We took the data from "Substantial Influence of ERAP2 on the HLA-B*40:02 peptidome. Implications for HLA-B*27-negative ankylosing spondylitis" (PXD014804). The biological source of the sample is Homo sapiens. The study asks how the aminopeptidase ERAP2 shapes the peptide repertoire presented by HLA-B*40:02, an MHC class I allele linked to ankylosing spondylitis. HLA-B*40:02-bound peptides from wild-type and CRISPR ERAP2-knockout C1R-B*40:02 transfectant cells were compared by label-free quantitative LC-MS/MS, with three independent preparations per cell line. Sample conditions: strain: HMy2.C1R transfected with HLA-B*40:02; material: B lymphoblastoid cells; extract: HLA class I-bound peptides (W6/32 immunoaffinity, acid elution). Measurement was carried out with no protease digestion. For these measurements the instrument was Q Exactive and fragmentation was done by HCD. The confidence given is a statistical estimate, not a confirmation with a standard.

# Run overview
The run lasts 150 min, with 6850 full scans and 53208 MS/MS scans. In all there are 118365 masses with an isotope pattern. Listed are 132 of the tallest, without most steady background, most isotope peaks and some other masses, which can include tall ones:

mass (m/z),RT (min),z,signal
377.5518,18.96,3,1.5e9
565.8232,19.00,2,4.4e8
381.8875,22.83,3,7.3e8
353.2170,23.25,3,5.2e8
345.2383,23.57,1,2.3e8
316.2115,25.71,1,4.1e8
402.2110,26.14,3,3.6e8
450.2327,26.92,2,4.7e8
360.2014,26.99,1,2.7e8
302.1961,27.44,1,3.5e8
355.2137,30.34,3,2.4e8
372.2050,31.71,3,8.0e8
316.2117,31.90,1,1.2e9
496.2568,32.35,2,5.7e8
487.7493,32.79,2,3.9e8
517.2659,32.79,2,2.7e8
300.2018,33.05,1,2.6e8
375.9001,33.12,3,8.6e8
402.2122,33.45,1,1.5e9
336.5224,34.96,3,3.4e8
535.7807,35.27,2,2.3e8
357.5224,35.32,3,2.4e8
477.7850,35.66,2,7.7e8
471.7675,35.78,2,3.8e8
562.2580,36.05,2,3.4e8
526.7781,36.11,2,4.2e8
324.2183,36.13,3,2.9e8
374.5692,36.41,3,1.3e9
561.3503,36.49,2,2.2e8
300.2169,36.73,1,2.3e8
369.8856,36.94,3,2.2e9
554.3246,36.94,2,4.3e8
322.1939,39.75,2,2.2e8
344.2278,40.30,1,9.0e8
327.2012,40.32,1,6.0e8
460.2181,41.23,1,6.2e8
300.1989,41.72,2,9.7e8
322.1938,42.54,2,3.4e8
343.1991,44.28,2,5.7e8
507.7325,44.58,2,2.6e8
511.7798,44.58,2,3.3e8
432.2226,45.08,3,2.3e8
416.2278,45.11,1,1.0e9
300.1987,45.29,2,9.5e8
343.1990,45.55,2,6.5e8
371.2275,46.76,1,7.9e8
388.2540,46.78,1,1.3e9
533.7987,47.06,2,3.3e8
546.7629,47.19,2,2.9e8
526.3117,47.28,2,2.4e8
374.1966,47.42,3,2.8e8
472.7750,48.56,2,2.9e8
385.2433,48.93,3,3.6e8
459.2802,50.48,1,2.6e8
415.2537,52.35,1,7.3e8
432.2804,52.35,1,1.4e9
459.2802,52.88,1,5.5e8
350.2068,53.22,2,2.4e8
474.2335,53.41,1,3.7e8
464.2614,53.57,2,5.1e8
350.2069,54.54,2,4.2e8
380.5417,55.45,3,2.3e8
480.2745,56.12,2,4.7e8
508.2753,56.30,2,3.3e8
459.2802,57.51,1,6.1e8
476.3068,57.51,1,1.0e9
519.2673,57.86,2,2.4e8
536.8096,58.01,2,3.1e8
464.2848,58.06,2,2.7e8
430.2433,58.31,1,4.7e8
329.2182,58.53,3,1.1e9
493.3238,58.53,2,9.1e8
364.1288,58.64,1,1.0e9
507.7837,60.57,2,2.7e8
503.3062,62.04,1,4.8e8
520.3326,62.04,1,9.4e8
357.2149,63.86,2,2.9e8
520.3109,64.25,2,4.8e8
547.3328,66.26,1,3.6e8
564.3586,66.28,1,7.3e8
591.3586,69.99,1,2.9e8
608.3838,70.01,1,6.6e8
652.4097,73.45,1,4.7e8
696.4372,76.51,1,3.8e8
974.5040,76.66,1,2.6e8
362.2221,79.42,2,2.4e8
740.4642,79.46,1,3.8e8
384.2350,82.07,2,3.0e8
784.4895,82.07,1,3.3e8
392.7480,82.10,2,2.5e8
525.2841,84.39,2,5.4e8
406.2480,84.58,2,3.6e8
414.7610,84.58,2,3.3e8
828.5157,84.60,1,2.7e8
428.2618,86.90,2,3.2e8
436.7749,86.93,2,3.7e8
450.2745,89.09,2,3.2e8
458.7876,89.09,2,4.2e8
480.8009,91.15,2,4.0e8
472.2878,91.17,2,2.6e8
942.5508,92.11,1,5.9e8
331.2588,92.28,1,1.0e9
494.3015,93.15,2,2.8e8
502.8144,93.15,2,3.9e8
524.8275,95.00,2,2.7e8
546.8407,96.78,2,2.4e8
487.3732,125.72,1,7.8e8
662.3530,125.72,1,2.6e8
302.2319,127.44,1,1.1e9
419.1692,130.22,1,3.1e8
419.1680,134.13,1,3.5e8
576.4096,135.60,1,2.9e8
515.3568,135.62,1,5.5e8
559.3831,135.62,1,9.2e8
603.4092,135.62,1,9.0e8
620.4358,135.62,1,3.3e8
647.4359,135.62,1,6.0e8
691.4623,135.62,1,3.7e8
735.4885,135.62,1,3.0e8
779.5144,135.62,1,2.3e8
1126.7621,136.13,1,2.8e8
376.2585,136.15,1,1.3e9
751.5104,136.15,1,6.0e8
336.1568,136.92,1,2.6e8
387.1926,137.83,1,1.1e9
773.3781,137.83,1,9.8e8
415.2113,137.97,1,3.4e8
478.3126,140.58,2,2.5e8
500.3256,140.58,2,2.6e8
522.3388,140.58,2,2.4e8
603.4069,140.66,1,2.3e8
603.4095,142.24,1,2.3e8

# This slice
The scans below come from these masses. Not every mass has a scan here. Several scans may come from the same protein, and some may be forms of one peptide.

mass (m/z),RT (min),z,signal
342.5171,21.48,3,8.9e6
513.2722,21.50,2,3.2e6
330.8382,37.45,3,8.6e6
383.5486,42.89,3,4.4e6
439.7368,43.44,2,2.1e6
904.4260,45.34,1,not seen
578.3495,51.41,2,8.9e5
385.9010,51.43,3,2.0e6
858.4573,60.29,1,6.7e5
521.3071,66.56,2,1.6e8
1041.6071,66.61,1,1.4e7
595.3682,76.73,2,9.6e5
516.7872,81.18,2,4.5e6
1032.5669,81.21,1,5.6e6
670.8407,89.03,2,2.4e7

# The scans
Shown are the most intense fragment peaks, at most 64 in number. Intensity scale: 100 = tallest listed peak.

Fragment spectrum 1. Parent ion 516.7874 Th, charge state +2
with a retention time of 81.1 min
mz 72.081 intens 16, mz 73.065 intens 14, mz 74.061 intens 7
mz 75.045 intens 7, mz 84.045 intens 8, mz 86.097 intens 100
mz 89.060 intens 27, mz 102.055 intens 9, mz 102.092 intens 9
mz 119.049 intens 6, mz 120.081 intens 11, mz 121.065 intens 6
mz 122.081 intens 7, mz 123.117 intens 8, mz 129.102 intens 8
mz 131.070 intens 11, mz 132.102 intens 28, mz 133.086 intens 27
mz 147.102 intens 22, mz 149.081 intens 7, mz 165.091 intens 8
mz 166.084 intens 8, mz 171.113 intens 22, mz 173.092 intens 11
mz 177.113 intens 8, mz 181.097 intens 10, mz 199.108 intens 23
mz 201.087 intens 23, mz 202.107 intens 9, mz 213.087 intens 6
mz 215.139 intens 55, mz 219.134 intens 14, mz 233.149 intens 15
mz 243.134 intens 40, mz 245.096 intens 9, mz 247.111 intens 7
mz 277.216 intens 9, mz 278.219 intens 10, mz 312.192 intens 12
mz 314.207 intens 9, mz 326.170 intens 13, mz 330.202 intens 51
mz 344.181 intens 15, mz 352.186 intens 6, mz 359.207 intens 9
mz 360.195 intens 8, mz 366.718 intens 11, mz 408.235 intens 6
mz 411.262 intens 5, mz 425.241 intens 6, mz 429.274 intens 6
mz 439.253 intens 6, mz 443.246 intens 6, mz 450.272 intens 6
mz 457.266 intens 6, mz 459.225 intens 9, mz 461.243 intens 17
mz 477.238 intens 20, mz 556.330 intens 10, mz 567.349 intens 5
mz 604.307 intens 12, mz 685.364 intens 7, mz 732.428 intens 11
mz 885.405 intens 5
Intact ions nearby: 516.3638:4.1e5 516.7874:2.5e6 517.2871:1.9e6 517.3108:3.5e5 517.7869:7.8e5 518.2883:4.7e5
Fragment annotation: 86.097 -> imm L/I | 215.139 -> a2 | 330.202 -> y3 | 243.134 -> b2 | 132.102 -> y1 | 199.108 -> int(PT) | 171.113 -> int(PT-CO) | 477.238 -> y4 | 461.243 -> int(TLVM(ox)) | 72.081 -> imm V | 233.149 -> y2 | 344.181 -> b3 | 326.170 -> b3-H2O | 312.192 -> y3-H2O | 556.330 -> b5 | 181.097 -> int(PT-H2O) | 314.207 -> int(TLV) | 245.096 -> int(M(ox)P) | 459.225 -> y4-H2O | 102.055 -> imm E | 360.195 -> int(LVM(ox)) | 84.045 -> imm E-H2O | 685.364 -> b6-H2O | 74.061 -> imm T | 247.111 -> int(VM(ox)) | 439.253 -> b4-H2O | 429.274 -> a4 | 457.266 -> b4
Possible identities:
  LETLVM(ox)PTL - secure
Source protein: Serine/threonine-protein phosphatase 2A 65 kDa regulatory subunit A beta isoform (PPP2R1B, P30154)

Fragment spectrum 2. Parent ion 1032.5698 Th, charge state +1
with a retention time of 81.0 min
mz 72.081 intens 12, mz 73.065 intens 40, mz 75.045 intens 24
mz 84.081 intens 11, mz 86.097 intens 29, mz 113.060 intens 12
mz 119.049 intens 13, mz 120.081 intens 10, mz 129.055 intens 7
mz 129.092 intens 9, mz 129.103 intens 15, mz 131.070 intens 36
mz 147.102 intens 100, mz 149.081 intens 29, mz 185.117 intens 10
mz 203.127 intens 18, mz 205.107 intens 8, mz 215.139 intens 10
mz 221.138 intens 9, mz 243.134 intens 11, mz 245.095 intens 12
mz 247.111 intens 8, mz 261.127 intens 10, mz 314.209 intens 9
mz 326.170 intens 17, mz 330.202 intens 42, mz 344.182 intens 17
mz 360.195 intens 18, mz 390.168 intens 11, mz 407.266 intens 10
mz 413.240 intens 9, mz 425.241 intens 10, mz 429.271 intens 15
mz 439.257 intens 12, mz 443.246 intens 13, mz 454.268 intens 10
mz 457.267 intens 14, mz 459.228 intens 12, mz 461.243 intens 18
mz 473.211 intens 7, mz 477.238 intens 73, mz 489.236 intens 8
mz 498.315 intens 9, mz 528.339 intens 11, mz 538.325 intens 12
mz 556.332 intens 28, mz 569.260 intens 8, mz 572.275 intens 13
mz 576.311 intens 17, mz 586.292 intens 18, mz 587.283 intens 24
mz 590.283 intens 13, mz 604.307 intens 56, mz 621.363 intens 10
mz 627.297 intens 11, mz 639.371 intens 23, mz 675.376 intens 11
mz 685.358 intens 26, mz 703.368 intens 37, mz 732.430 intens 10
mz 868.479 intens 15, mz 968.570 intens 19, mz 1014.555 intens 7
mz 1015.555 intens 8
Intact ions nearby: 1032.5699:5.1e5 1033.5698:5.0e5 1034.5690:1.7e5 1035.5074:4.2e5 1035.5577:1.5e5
The same neutral mass as scan 1, at another charge and at about the same time. Shared peaks include scan 1's b2, b3, b4, b5, y3 and y4.
Fragment annotation: 477.238 -> y4 | 330.202 -> y3 | 703.368 -> b6 | 86.097 -> imm L/I | 556.332 -> b5 | 685.358 -> b6-H2O | 639.371 -> b6-CH4SO | 968.570 -> p-CH4SO | 461.243 -> int(TLVM(ox)) | 360.195 -> int(LVM(ox)) | 576.311 -> y5 | 344.182 -> b3 | 429.271 -> a4 | 457.267 -> b4 | 72.081 -> imm V | 459.228 -> y4-H2O | 439.257 -> b4-H2O | 538.325 -> b5-H2O | 675.376 -> a6 | 243.134 -> b2 | 528.339 -> a5 | 215.139 -> a2 | 413.240 -> y4-CH4SO | 314.209 -> int(TLV) | 1015.555 -> p-H2O isotope | 1014.555 -> p-H2O
Possible identities:
  LETLVM(ox)PTL - secure
Source protein: Serine/threonine-protein phosphatase 2A 65 kDa regulatory subunit A beta isoform (PPP2R1B, P30154)

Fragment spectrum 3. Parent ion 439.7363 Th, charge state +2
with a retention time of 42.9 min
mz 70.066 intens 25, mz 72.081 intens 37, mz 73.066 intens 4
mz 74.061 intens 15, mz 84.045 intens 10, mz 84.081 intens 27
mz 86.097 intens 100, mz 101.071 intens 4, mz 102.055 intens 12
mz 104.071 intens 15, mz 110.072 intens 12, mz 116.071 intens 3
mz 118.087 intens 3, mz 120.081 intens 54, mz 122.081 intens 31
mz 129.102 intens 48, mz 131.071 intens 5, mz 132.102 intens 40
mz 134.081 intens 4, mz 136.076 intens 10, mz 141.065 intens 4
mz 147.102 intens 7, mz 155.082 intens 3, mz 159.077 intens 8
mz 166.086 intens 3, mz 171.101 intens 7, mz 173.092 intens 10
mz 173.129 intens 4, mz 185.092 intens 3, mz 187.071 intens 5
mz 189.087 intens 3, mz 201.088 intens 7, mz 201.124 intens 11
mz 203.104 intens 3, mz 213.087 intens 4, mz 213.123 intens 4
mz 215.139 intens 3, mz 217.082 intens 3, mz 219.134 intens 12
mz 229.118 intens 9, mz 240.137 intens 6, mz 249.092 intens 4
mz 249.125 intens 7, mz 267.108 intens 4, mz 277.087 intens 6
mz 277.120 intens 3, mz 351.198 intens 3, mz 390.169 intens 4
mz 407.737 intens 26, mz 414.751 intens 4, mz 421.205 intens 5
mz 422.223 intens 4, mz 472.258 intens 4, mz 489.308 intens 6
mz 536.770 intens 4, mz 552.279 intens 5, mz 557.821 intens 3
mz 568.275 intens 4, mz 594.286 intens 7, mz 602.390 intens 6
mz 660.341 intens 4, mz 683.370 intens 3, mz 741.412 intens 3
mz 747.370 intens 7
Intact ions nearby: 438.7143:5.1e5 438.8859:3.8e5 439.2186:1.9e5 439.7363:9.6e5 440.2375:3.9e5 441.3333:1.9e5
Fragment annotation: 86.097 -> imm L/I | 132.102 -> y1 | 84.081 -> imm K-NH3 | 407.737 -> p-CH4SO 2+ | 219.134 -> y2 | 102.055 -> imm E | 201.124 -> y2-H2O | 84.045 -> imm E-H2O | 747.370 -> b7 | 602.390 -> y6 | 489.308 -> y5 | 277.087 -> b2 | 213.087 -> b2-CH4SO | 390.169 -> b3 | 249.092 -> a2 | 660.341 -> b6 | 683.370 -> b7-CH4SO
Possible identities:
  M(ox)EIKAASL - probable
Source protein: E3 ubiquitin-protein ligase HUWE1 (HUWE1, Q7Z6Z7)

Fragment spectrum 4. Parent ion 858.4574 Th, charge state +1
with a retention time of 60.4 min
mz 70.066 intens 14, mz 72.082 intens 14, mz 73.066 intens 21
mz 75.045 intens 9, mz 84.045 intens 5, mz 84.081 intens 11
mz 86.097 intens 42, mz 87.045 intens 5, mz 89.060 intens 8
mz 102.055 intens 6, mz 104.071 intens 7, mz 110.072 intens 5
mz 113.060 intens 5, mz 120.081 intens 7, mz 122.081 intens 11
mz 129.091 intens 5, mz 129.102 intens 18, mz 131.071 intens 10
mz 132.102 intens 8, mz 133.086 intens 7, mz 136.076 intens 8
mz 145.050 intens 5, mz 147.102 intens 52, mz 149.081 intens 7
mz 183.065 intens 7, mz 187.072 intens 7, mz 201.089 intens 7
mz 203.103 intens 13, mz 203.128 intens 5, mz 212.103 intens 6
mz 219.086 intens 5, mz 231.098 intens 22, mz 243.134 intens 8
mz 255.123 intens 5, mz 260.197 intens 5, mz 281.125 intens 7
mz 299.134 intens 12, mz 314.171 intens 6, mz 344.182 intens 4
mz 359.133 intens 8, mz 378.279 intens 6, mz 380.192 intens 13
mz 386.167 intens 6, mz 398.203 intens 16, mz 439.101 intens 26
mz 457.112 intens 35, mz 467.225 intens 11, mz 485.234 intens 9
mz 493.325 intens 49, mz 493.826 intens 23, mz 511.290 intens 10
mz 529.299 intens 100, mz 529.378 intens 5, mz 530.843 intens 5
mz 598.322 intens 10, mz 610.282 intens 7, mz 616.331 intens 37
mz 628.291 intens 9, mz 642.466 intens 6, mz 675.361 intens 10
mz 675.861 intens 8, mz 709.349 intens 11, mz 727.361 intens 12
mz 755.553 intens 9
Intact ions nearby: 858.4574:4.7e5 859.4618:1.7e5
Fragment annotation: 529.299 -> y6 | 86.097 -> imm L/I | 616.331 -> y7 | 398.203 -> int(PGGSV) | 72.082 -> imm V | 70.066 -> imm P | 299.134 -> int(SPGG) | 727.361 -> b8 | 709.349 -> b8-H2O | 511.290 -> y6-H2O | 598.322 -> y7-H2O | 628.291 -> b7 | 132.102 -> y1 | 243.134 -> b2 | 610.282 -> b7-H2O | 212.103 -> int(PGG) | 102.055 -> imm E | 84.045 -> imm E-H2O
Possible identities:
  IESPGGSVL - secure
Source protein: E3 ubiquitin-protein ligase HUWE1 (HUWE1, Q7Z6Z7)

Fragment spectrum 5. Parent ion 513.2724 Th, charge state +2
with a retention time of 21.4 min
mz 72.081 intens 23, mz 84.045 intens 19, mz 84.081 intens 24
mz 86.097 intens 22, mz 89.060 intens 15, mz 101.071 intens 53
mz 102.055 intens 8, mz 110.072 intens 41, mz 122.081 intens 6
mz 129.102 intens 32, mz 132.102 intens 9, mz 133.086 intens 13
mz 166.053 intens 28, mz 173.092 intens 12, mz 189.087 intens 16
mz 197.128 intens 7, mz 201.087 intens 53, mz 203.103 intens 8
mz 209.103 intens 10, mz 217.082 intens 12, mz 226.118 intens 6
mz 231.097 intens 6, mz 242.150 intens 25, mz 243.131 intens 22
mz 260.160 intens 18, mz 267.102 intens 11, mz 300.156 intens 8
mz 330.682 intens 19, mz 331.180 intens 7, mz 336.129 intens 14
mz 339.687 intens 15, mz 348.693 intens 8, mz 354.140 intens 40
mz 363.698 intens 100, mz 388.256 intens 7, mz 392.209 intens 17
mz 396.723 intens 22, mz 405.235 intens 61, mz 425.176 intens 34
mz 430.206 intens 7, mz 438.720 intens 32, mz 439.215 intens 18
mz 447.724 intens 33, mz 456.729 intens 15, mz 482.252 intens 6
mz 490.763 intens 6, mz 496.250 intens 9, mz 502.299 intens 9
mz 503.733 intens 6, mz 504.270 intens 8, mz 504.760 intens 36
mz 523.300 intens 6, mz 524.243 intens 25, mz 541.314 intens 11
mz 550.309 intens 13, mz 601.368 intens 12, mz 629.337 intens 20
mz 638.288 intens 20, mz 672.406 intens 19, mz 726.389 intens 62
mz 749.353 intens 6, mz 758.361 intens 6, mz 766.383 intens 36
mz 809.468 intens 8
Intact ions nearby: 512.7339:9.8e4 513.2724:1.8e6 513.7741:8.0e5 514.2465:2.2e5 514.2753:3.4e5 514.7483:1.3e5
Fragment annotation: 405.235 -> y7 2+ | 101.071 -> imm Q | 110.072 -> imm H | 354.140 -> b3 | 504.760 -> p-NH3 2+ | 766.383 -> b7 | 425.176 -> b4 | 447.724 -> b8 2+ | 438.720 -> b8-H2O 2+ | 524.243 -> b5 | 242.150 -> y2-H2O | 84.081 -> imm K-NH3 | 72.081 -> imm V | 86.097 -> imm L/I | 243.131 -> y2-NH3 | 396.723 -> y7-NH3 2+ | 638.288 -> b6 | 84.045 -> imm E-H2O | 672.406 -> y6 | 439.215 -> b8-NH3 2+ | 260.160 -> y2 | 189.087 -> a2 | 336.129 -> b3-H2O | 217.082 -> b2 | 601.368 -> y5 | 209.103 -> int(HA) | 496.250 -> a5 | 132.102 -> y1 | 502.299 -> y4 | 809.468 -> y7 | 504.270 -> p-H2O 2+ | 102.055 -> imm E | 388.256 -> y3 | 749.353 -> b7-NH3
Possible identities:
  SEHAVNKQL - secure
Source protein: Cytosolic iron-sulfur assembly component 2B (CIAO2B, Q9Y3D0)

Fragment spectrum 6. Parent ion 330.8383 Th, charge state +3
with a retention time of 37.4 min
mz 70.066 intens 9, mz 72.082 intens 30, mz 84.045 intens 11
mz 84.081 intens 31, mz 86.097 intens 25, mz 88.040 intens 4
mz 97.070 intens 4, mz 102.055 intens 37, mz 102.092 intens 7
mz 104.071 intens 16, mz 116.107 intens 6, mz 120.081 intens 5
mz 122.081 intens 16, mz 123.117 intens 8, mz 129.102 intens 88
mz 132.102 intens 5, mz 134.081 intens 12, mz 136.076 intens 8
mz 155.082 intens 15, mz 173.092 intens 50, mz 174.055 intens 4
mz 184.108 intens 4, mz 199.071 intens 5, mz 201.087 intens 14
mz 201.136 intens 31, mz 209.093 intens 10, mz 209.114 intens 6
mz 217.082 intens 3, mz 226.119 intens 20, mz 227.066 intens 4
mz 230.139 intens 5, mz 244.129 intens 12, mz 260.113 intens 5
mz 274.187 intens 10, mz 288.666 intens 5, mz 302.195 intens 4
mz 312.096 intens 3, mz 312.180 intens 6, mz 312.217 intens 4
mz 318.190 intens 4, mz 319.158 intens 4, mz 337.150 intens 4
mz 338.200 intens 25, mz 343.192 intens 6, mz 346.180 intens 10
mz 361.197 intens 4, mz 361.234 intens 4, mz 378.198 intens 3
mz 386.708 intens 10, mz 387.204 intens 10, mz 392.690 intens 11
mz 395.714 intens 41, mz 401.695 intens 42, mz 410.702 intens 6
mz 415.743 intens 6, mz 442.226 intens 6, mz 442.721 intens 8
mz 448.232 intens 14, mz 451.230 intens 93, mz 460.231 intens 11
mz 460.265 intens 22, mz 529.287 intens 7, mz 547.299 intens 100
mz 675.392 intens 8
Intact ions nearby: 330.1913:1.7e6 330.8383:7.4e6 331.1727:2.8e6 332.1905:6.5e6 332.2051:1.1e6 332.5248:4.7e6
Fragment annotation: 547.299 -> y4 | 451.230 -> y7-H2O 2+ | 173.092 -> a2 | 395.714 -> y6 2+ | 102.055 -> imm E | 84.081 -> imm K-NH3 | 72.082 -> imm V | 338.200 -> y5 2+ | 460.265 -> y3 | 201.087 -> b2 | 244.129 -> int(DK) | 84.045 -> imm E-H2O | 460.231 -> y7 2+ | 274.187 -> y2 | 387.204 -> y6-NH3 2+ | 386.708 -> y6-H2O 2+ | 675.392 -> y5 | 529.287 -> y4-H2O | 88.040 -> imm D
Possible identities:
  AEDKSWRV - secure
Source protein: Serine/threonine-protein phosphatase 2A 65 kDa regulatory subunit A beta isoform (PPP2R1B, P30154) (or a close relative)

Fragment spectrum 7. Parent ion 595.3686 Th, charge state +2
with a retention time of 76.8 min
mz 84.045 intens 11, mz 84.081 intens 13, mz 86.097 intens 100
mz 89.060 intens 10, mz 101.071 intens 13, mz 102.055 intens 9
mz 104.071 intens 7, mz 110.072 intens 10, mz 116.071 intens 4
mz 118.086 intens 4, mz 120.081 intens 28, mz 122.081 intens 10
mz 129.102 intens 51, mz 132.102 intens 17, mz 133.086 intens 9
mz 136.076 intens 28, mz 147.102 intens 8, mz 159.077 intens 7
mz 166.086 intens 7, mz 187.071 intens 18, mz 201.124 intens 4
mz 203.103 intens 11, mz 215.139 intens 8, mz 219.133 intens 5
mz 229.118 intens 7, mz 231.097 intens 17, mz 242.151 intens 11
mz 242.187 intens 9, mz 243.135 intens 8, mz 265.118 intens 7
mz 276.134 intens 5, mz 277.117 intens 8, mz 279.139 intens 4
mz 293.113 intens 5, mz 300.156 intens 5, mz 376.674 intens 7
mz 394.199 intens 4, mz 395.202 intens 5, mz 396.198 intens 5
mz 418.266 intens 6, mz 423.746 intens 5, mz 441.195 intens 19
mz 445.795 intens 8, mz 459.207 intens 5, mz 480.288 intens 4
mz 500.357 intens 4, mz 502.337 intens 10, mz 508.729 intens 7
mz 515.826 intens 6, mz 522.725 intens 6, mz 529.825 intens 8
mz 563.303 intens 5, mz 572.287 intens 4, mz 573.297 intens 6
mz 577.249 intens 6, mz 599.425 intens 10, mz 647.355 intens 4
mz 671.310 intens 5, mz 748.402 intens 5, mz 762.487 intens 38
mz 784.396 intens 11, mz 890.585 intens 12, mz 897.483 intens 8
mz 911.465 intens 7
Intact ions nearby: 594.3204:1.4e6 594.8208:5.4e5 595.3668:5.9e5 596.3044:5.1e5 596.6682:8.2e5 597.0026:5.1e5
Fragment annotation: 86.097 -> imm L/I | 762.487 -> y6 | 136.076 -> imm Y | 187.071 -> b2 | 132.102 -> y1 | 84.081 -> imm K-NH3 | 890.585 -> y7 | 84.045 -> imm E-H2O | 599.425 -> y5 | 502.337 -> y8 2+ | 102.055 -> imm E | 445.795 -> y7 2+ | 529.825 -> b9 2+ | 159.077 -> a2 | 423.746 -> b7 2+ | 300.156 -> b3 | 480.288 -> b8 2+ | 500.357 -> y4
Possible identities:
  GELKYVRIVL - secure
Source protein: RNA-binding protein 28 (RBM28, Q9NW13)

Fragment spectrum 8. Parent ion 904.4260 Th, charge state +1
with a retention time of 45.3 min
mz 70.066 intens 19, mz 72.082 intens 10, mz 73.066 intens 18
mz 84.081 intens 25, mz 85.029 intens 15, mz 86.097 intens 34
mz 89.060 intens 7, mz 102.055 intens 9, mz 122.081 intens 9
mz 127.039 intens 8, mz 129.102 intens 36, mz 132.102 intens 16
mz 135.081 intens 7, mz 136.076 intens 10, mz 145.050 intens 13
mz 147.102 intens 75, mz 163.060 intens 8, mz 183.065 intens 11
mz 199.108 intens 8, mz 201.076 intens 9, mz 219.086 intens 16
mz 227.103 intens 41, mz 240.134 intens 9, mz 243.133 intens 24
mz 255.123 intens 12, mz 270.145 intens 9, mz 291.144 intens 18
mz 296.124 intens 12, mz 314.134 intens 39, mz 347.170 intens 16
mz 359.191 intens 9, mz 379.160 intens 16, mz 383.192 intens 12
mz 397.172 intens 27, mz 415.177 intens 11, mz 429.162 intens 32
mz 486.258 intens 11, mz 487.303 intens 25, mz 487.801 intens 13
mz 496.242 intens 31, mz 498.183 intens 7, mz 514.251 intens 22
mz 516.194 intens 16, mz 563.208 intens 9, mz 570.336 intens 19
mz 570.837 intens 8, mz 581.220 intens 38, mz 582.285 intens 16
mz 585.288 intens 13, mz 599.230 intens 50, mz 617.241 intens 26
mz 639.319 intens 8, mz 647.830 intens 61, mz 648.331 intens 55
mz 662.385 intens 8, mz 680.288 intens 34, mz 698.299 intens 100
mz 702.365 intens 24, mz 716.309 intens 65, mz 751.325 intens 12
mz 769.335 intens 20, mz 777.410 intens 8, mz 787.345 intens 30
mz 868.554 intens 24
Fragment annotation: 698.299 -> b7-H2O | 716.309 -> b7 | 599.230 -> b6-H2O | 314.134 -> int(PES) | 429.162 -> b4 | 787.345 -> b8 | 617.241 -> b6 | 702.365 -> y7 | 514.251 -> int(PESTV) | 769.335 -> b8-H2O | 70.066 -> imm P | 516.194 -> b5 | 585.288 -> int(PESTVA) | 296.124 -> int(PES-H2O) | 72.082 -> imm V | 359.191 -> int(STVA) | 102.055 -> imm E | 498.183 -> b5-H2O
Possible identities:
  SDPESTVAV - secure
Source protein: Cytosolic iron-sulfur assembly component 2B (CIAO2B, Q9Y3D0)

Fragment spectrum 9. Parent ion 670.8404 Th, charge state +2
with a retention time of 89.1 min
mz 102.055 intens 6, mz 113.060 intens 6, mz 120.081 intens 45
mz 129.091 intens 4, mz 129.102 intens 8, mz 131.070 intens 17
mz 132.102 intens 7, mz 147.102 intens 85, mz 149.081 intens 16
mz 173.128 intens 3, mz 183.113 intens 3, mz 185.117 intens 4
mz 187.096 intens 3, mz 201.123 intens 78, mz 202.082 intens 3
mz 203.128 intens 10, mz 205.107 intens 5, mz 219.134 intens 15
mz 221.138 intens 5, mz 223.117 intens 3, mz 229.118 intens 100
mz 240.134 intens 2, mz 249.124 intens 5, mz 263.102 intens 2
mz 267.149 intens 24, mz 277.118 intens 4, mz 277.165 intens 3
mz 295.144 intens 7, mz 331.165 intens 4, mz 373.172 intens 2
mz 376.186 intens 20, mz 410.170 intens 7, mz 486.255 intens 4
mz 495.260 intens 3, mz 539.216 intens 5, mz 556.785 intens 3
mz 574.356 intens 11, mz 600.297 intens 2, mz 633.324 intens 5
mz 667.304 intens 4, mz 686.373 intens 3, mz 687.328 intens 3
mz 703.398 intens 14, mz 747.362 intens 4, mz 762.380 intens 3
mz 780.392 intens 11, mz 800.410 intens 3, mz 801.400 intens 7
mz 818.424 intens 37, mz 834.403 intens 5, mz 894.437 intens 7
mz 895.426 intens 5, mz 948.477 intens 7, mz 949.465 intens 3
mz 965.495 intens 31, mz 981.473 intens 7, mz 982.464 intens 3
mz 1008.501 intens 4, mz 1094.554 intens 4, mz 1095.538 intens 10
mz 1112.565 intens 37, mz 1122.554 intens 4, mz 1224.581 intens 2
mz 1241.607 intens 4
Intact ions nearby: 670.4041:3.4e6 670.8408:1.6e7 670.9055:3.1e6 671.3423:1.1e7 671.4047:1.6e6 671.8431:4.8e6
Fragment annotation: 229.118 -> b2 | 201.123 -> a2 | 120.081 -> imm F | 1112.565 -> y9 | 818.424 -> y7 | 965.495 -> y8 | 267.149 -> int(FF-CO) | 376.186 -> b3 | 219.134 -> y2 | 703.398 -> y6 | 574.356 -> y5 | 1095.538 -> y9-NH3 | 295.144 -> int(FF) | 132.102 -> y1 | 801.400 -> y7-NH3 | 410.170 -> int(FFD) | 102.055 -> imm E | 539.216 -> int(EFFD) | 249.124 -> int(EF-CO) | 895.426 -> b7 | 1241.607 -> y10 | 486.255 -> int(DEKL) | 1094.554 -> y9-H2O | 1122.554 -> b9 | 277.118 -> int(EF) | 1008.501 -> b8 | 202.082 -> int(NS) | 556.785 -> y9 2+ | 686.373 -> y6-NH3 | 800.410 -> y7-H2O | 373.172 -> int(DEK) | 1224.581 -> y10-NH3 | 263.102 -> int(FD)
Possible identities:
  VEFFDEKLNSL - secure
Source protein: Serine/threonine-protein phosphatase 2A 65 kDa regulatory subunit A beta isoform (PPP2R1B, P30154) (or a close relative)

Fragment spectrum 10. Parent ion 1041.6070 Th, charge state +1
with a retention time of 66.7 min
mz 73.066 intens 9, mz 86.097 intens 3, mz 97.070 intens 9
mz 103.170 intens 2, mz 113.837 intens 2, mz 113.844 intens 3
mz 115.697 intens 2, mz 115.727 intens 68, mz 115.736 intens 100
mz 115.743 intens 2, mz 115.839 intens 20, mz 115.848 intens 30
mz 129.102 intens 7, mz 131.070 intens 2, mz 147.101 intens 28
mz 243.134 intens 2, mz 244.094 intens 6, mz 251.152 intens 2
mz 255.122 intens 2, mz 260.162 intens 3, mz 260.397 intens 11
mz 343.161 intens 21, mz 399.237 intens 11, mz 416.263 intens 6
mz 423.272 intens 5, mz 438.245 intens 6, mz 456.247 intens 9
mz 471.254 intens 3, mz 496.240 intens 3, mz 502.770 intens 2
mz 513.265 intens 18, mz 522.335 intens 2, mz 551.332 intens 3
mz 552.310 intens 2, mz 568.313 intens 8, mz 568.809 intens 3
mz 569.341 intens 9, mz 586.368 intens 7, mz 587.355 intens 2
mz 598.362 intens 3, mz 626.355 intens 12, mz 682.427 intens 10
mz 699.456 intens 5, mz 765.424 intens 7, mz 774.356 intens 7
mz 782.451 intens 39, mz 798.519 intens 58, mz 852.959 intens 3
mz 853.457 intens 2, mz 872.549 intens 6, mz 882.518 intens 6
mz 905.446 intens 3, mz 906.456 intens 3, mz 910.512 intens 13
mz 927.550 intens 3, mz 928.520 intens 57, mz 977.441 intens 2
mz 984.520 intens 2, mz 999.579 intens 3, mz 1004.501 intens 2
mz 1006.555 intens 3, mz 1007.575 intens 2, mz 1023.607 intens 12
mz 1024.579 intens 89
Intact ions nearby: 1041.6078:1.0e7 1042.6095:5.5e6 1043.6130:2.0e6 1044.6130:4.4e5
Fragment annotation: 1024.579 -> p-NH3 | 798.519 -> y7 | 782.451 -> b7 | 343.161 -> b3 | 513.265 -> b5 | 910.512 -> b8 | 1023.607 -> p-H2O | 626.355 -> b6 | 682.427 -> y6-NH3 | 569.341 -> y5-NH3 | 456.247 -> b4 | 586.368 -> y5 | 765.424 -> b7-NH3 | 244.094 -> b2 | 416.263 -> y3 | 882.518 -> a8 | 699.456 -> y6 | 260.162 -> y2 | 86.097 -> imm L/I | 496.240 -> b5-NH3 | 927.550 -> y8
Possible identities:
  NEVIGIRQL - secure
Source protein: Serine/threonine-protein phosphatase 2A 65 kDa regulatory subunit A beta isoform (PPP2R1B, P30154) (or a close relative)

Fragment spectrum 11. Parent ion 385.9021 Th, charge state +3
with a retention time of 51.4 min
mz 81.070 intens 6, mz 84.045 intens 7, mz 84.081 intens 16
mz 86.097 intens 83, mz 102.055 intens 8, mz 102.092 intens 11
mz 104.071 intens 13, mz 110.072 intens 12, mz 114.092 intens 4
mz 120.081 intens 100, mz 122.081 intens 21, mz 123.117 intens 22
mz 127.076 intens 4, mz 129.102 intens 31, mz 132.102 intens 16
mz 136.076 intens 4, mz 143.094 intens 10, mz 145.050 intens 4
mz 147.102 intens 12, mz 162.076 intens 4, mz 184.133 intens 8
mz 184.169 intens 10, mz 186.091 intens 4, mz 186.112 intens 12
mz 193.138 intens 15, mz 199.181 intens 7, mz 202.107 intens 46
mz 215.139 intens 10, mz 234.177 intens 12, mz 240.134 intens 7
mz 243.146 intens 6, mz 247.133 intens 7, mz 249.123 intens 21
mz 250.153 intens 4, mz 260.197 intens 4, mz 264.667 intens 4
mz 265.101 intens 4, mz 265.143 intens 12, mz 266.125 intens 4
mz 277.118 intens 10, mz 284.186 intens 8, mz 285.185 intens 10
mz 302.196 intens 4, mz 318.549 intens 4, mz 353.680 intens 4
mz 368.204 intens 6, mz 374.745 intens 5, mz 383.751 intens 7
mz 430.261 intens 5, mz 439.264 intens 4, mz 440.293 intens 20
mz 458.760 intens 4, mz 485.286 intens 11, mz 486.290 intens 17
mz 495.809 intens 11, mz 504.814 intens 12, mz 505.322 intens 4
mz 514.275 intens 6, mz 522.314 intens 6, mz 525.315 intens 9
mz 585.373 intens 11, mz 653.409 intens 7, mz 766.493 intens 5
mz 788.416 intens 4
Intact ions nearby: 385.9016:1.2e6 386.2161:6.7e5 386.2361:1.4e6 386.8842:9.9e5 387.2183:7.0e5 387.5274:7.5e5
Fragment annotation: 120.081 -> imm F | 86.097 -> imm L/I | 249.123 -> a2 | 440.293 -> y7 2+ | 132.102 -> y1 | 84.081 -> imm K-NH3 | 110.072 -> imm H | 504.814 -> y8 2+ | 495.809 -> y8-H2O 2+ | 277.118 -> b2 | 525.315 -> y4 | 102.055 -> imm E | 653.409 -> y5 | 84.045 -> imm E-H2O | 383.751 -> y6 2+ | 522.314 -> int(KHQK) | 766.493 -> y6 | 260.197 -> y2 | 114.092 -> y1-H2O | 266.125 -> int(HQ)
Possible identities:
  FELLKHQKL - secure
Source protein: RNA-binding protein 28 (RBM28, Q9NW13)

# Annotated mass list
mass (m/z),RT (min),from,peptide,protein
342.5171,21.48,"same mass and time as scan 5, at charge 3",SEHAVNKQL,CIAO2B
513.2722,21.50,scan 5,SEHAVNKQL,CIAO2B
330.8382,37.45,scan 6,AEDKSWRV,PPP2R1B (or a close relative)
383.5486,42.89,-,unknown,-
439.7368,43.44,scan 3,M(ox)EIKAASL,HUWE1
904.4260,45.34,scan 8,SDPESTVAV,CIAO2B
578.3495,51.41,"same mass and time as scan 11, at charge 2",FELLKHQKL,RBM28
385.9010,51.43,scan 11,FELLKHQKL,RBM28
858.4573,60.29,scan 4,IESPGGSVL,HUWE1
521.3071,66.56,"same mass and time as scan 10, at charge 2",NEVIGIRQL,PPP2R1B (or a close relative)
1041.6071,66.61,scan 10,NEVIGIRQL,PPP2R1B (or a close relative)
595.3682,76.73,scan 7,GELKYVRIVL,RBM28
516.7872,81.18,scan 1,LETLVM(ox)PTL,PPP2R1B
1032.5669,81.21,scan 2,LETLVM(ox)PTL,PPP2R1B
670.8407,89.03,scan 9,VEFFDEKLNSL,PPP2R1B (or a close relative)

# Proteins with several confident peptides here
- Scans 1, 2, 6, 9 and 10: 4 peptides of Serine/threonine-protein phosphatase 2A 65 kDa regulatory subunit A beta isoform (PPP2R1B, P30154). These scans cover residues 252-260, 264-271, 404-412 and 448-458 of its 601 residues. 3 of the peptides could also come from a close relative.
- Scans 3 and 4: 2 peptides of E3 ubiquitin-protein ligase HUWE1 (HUWE1, Q7Z6Z7). These scans cover residues 321-328 and 862-870 of its 4374 residues.
- Scans 5 and 8: 2 peptides of Cytosolic iron-sulfur assembly component 2B (CIAO2B, Q9Y3D0). These scans cover residues 76-84 and 128-136 of its 163 residues.
- Scans 7 and 11: 2 peptides of RNA-binding protein 28 (RBM28, Q9NW13). These scans cover residues 359-368 and 469-477 of its 759 residues.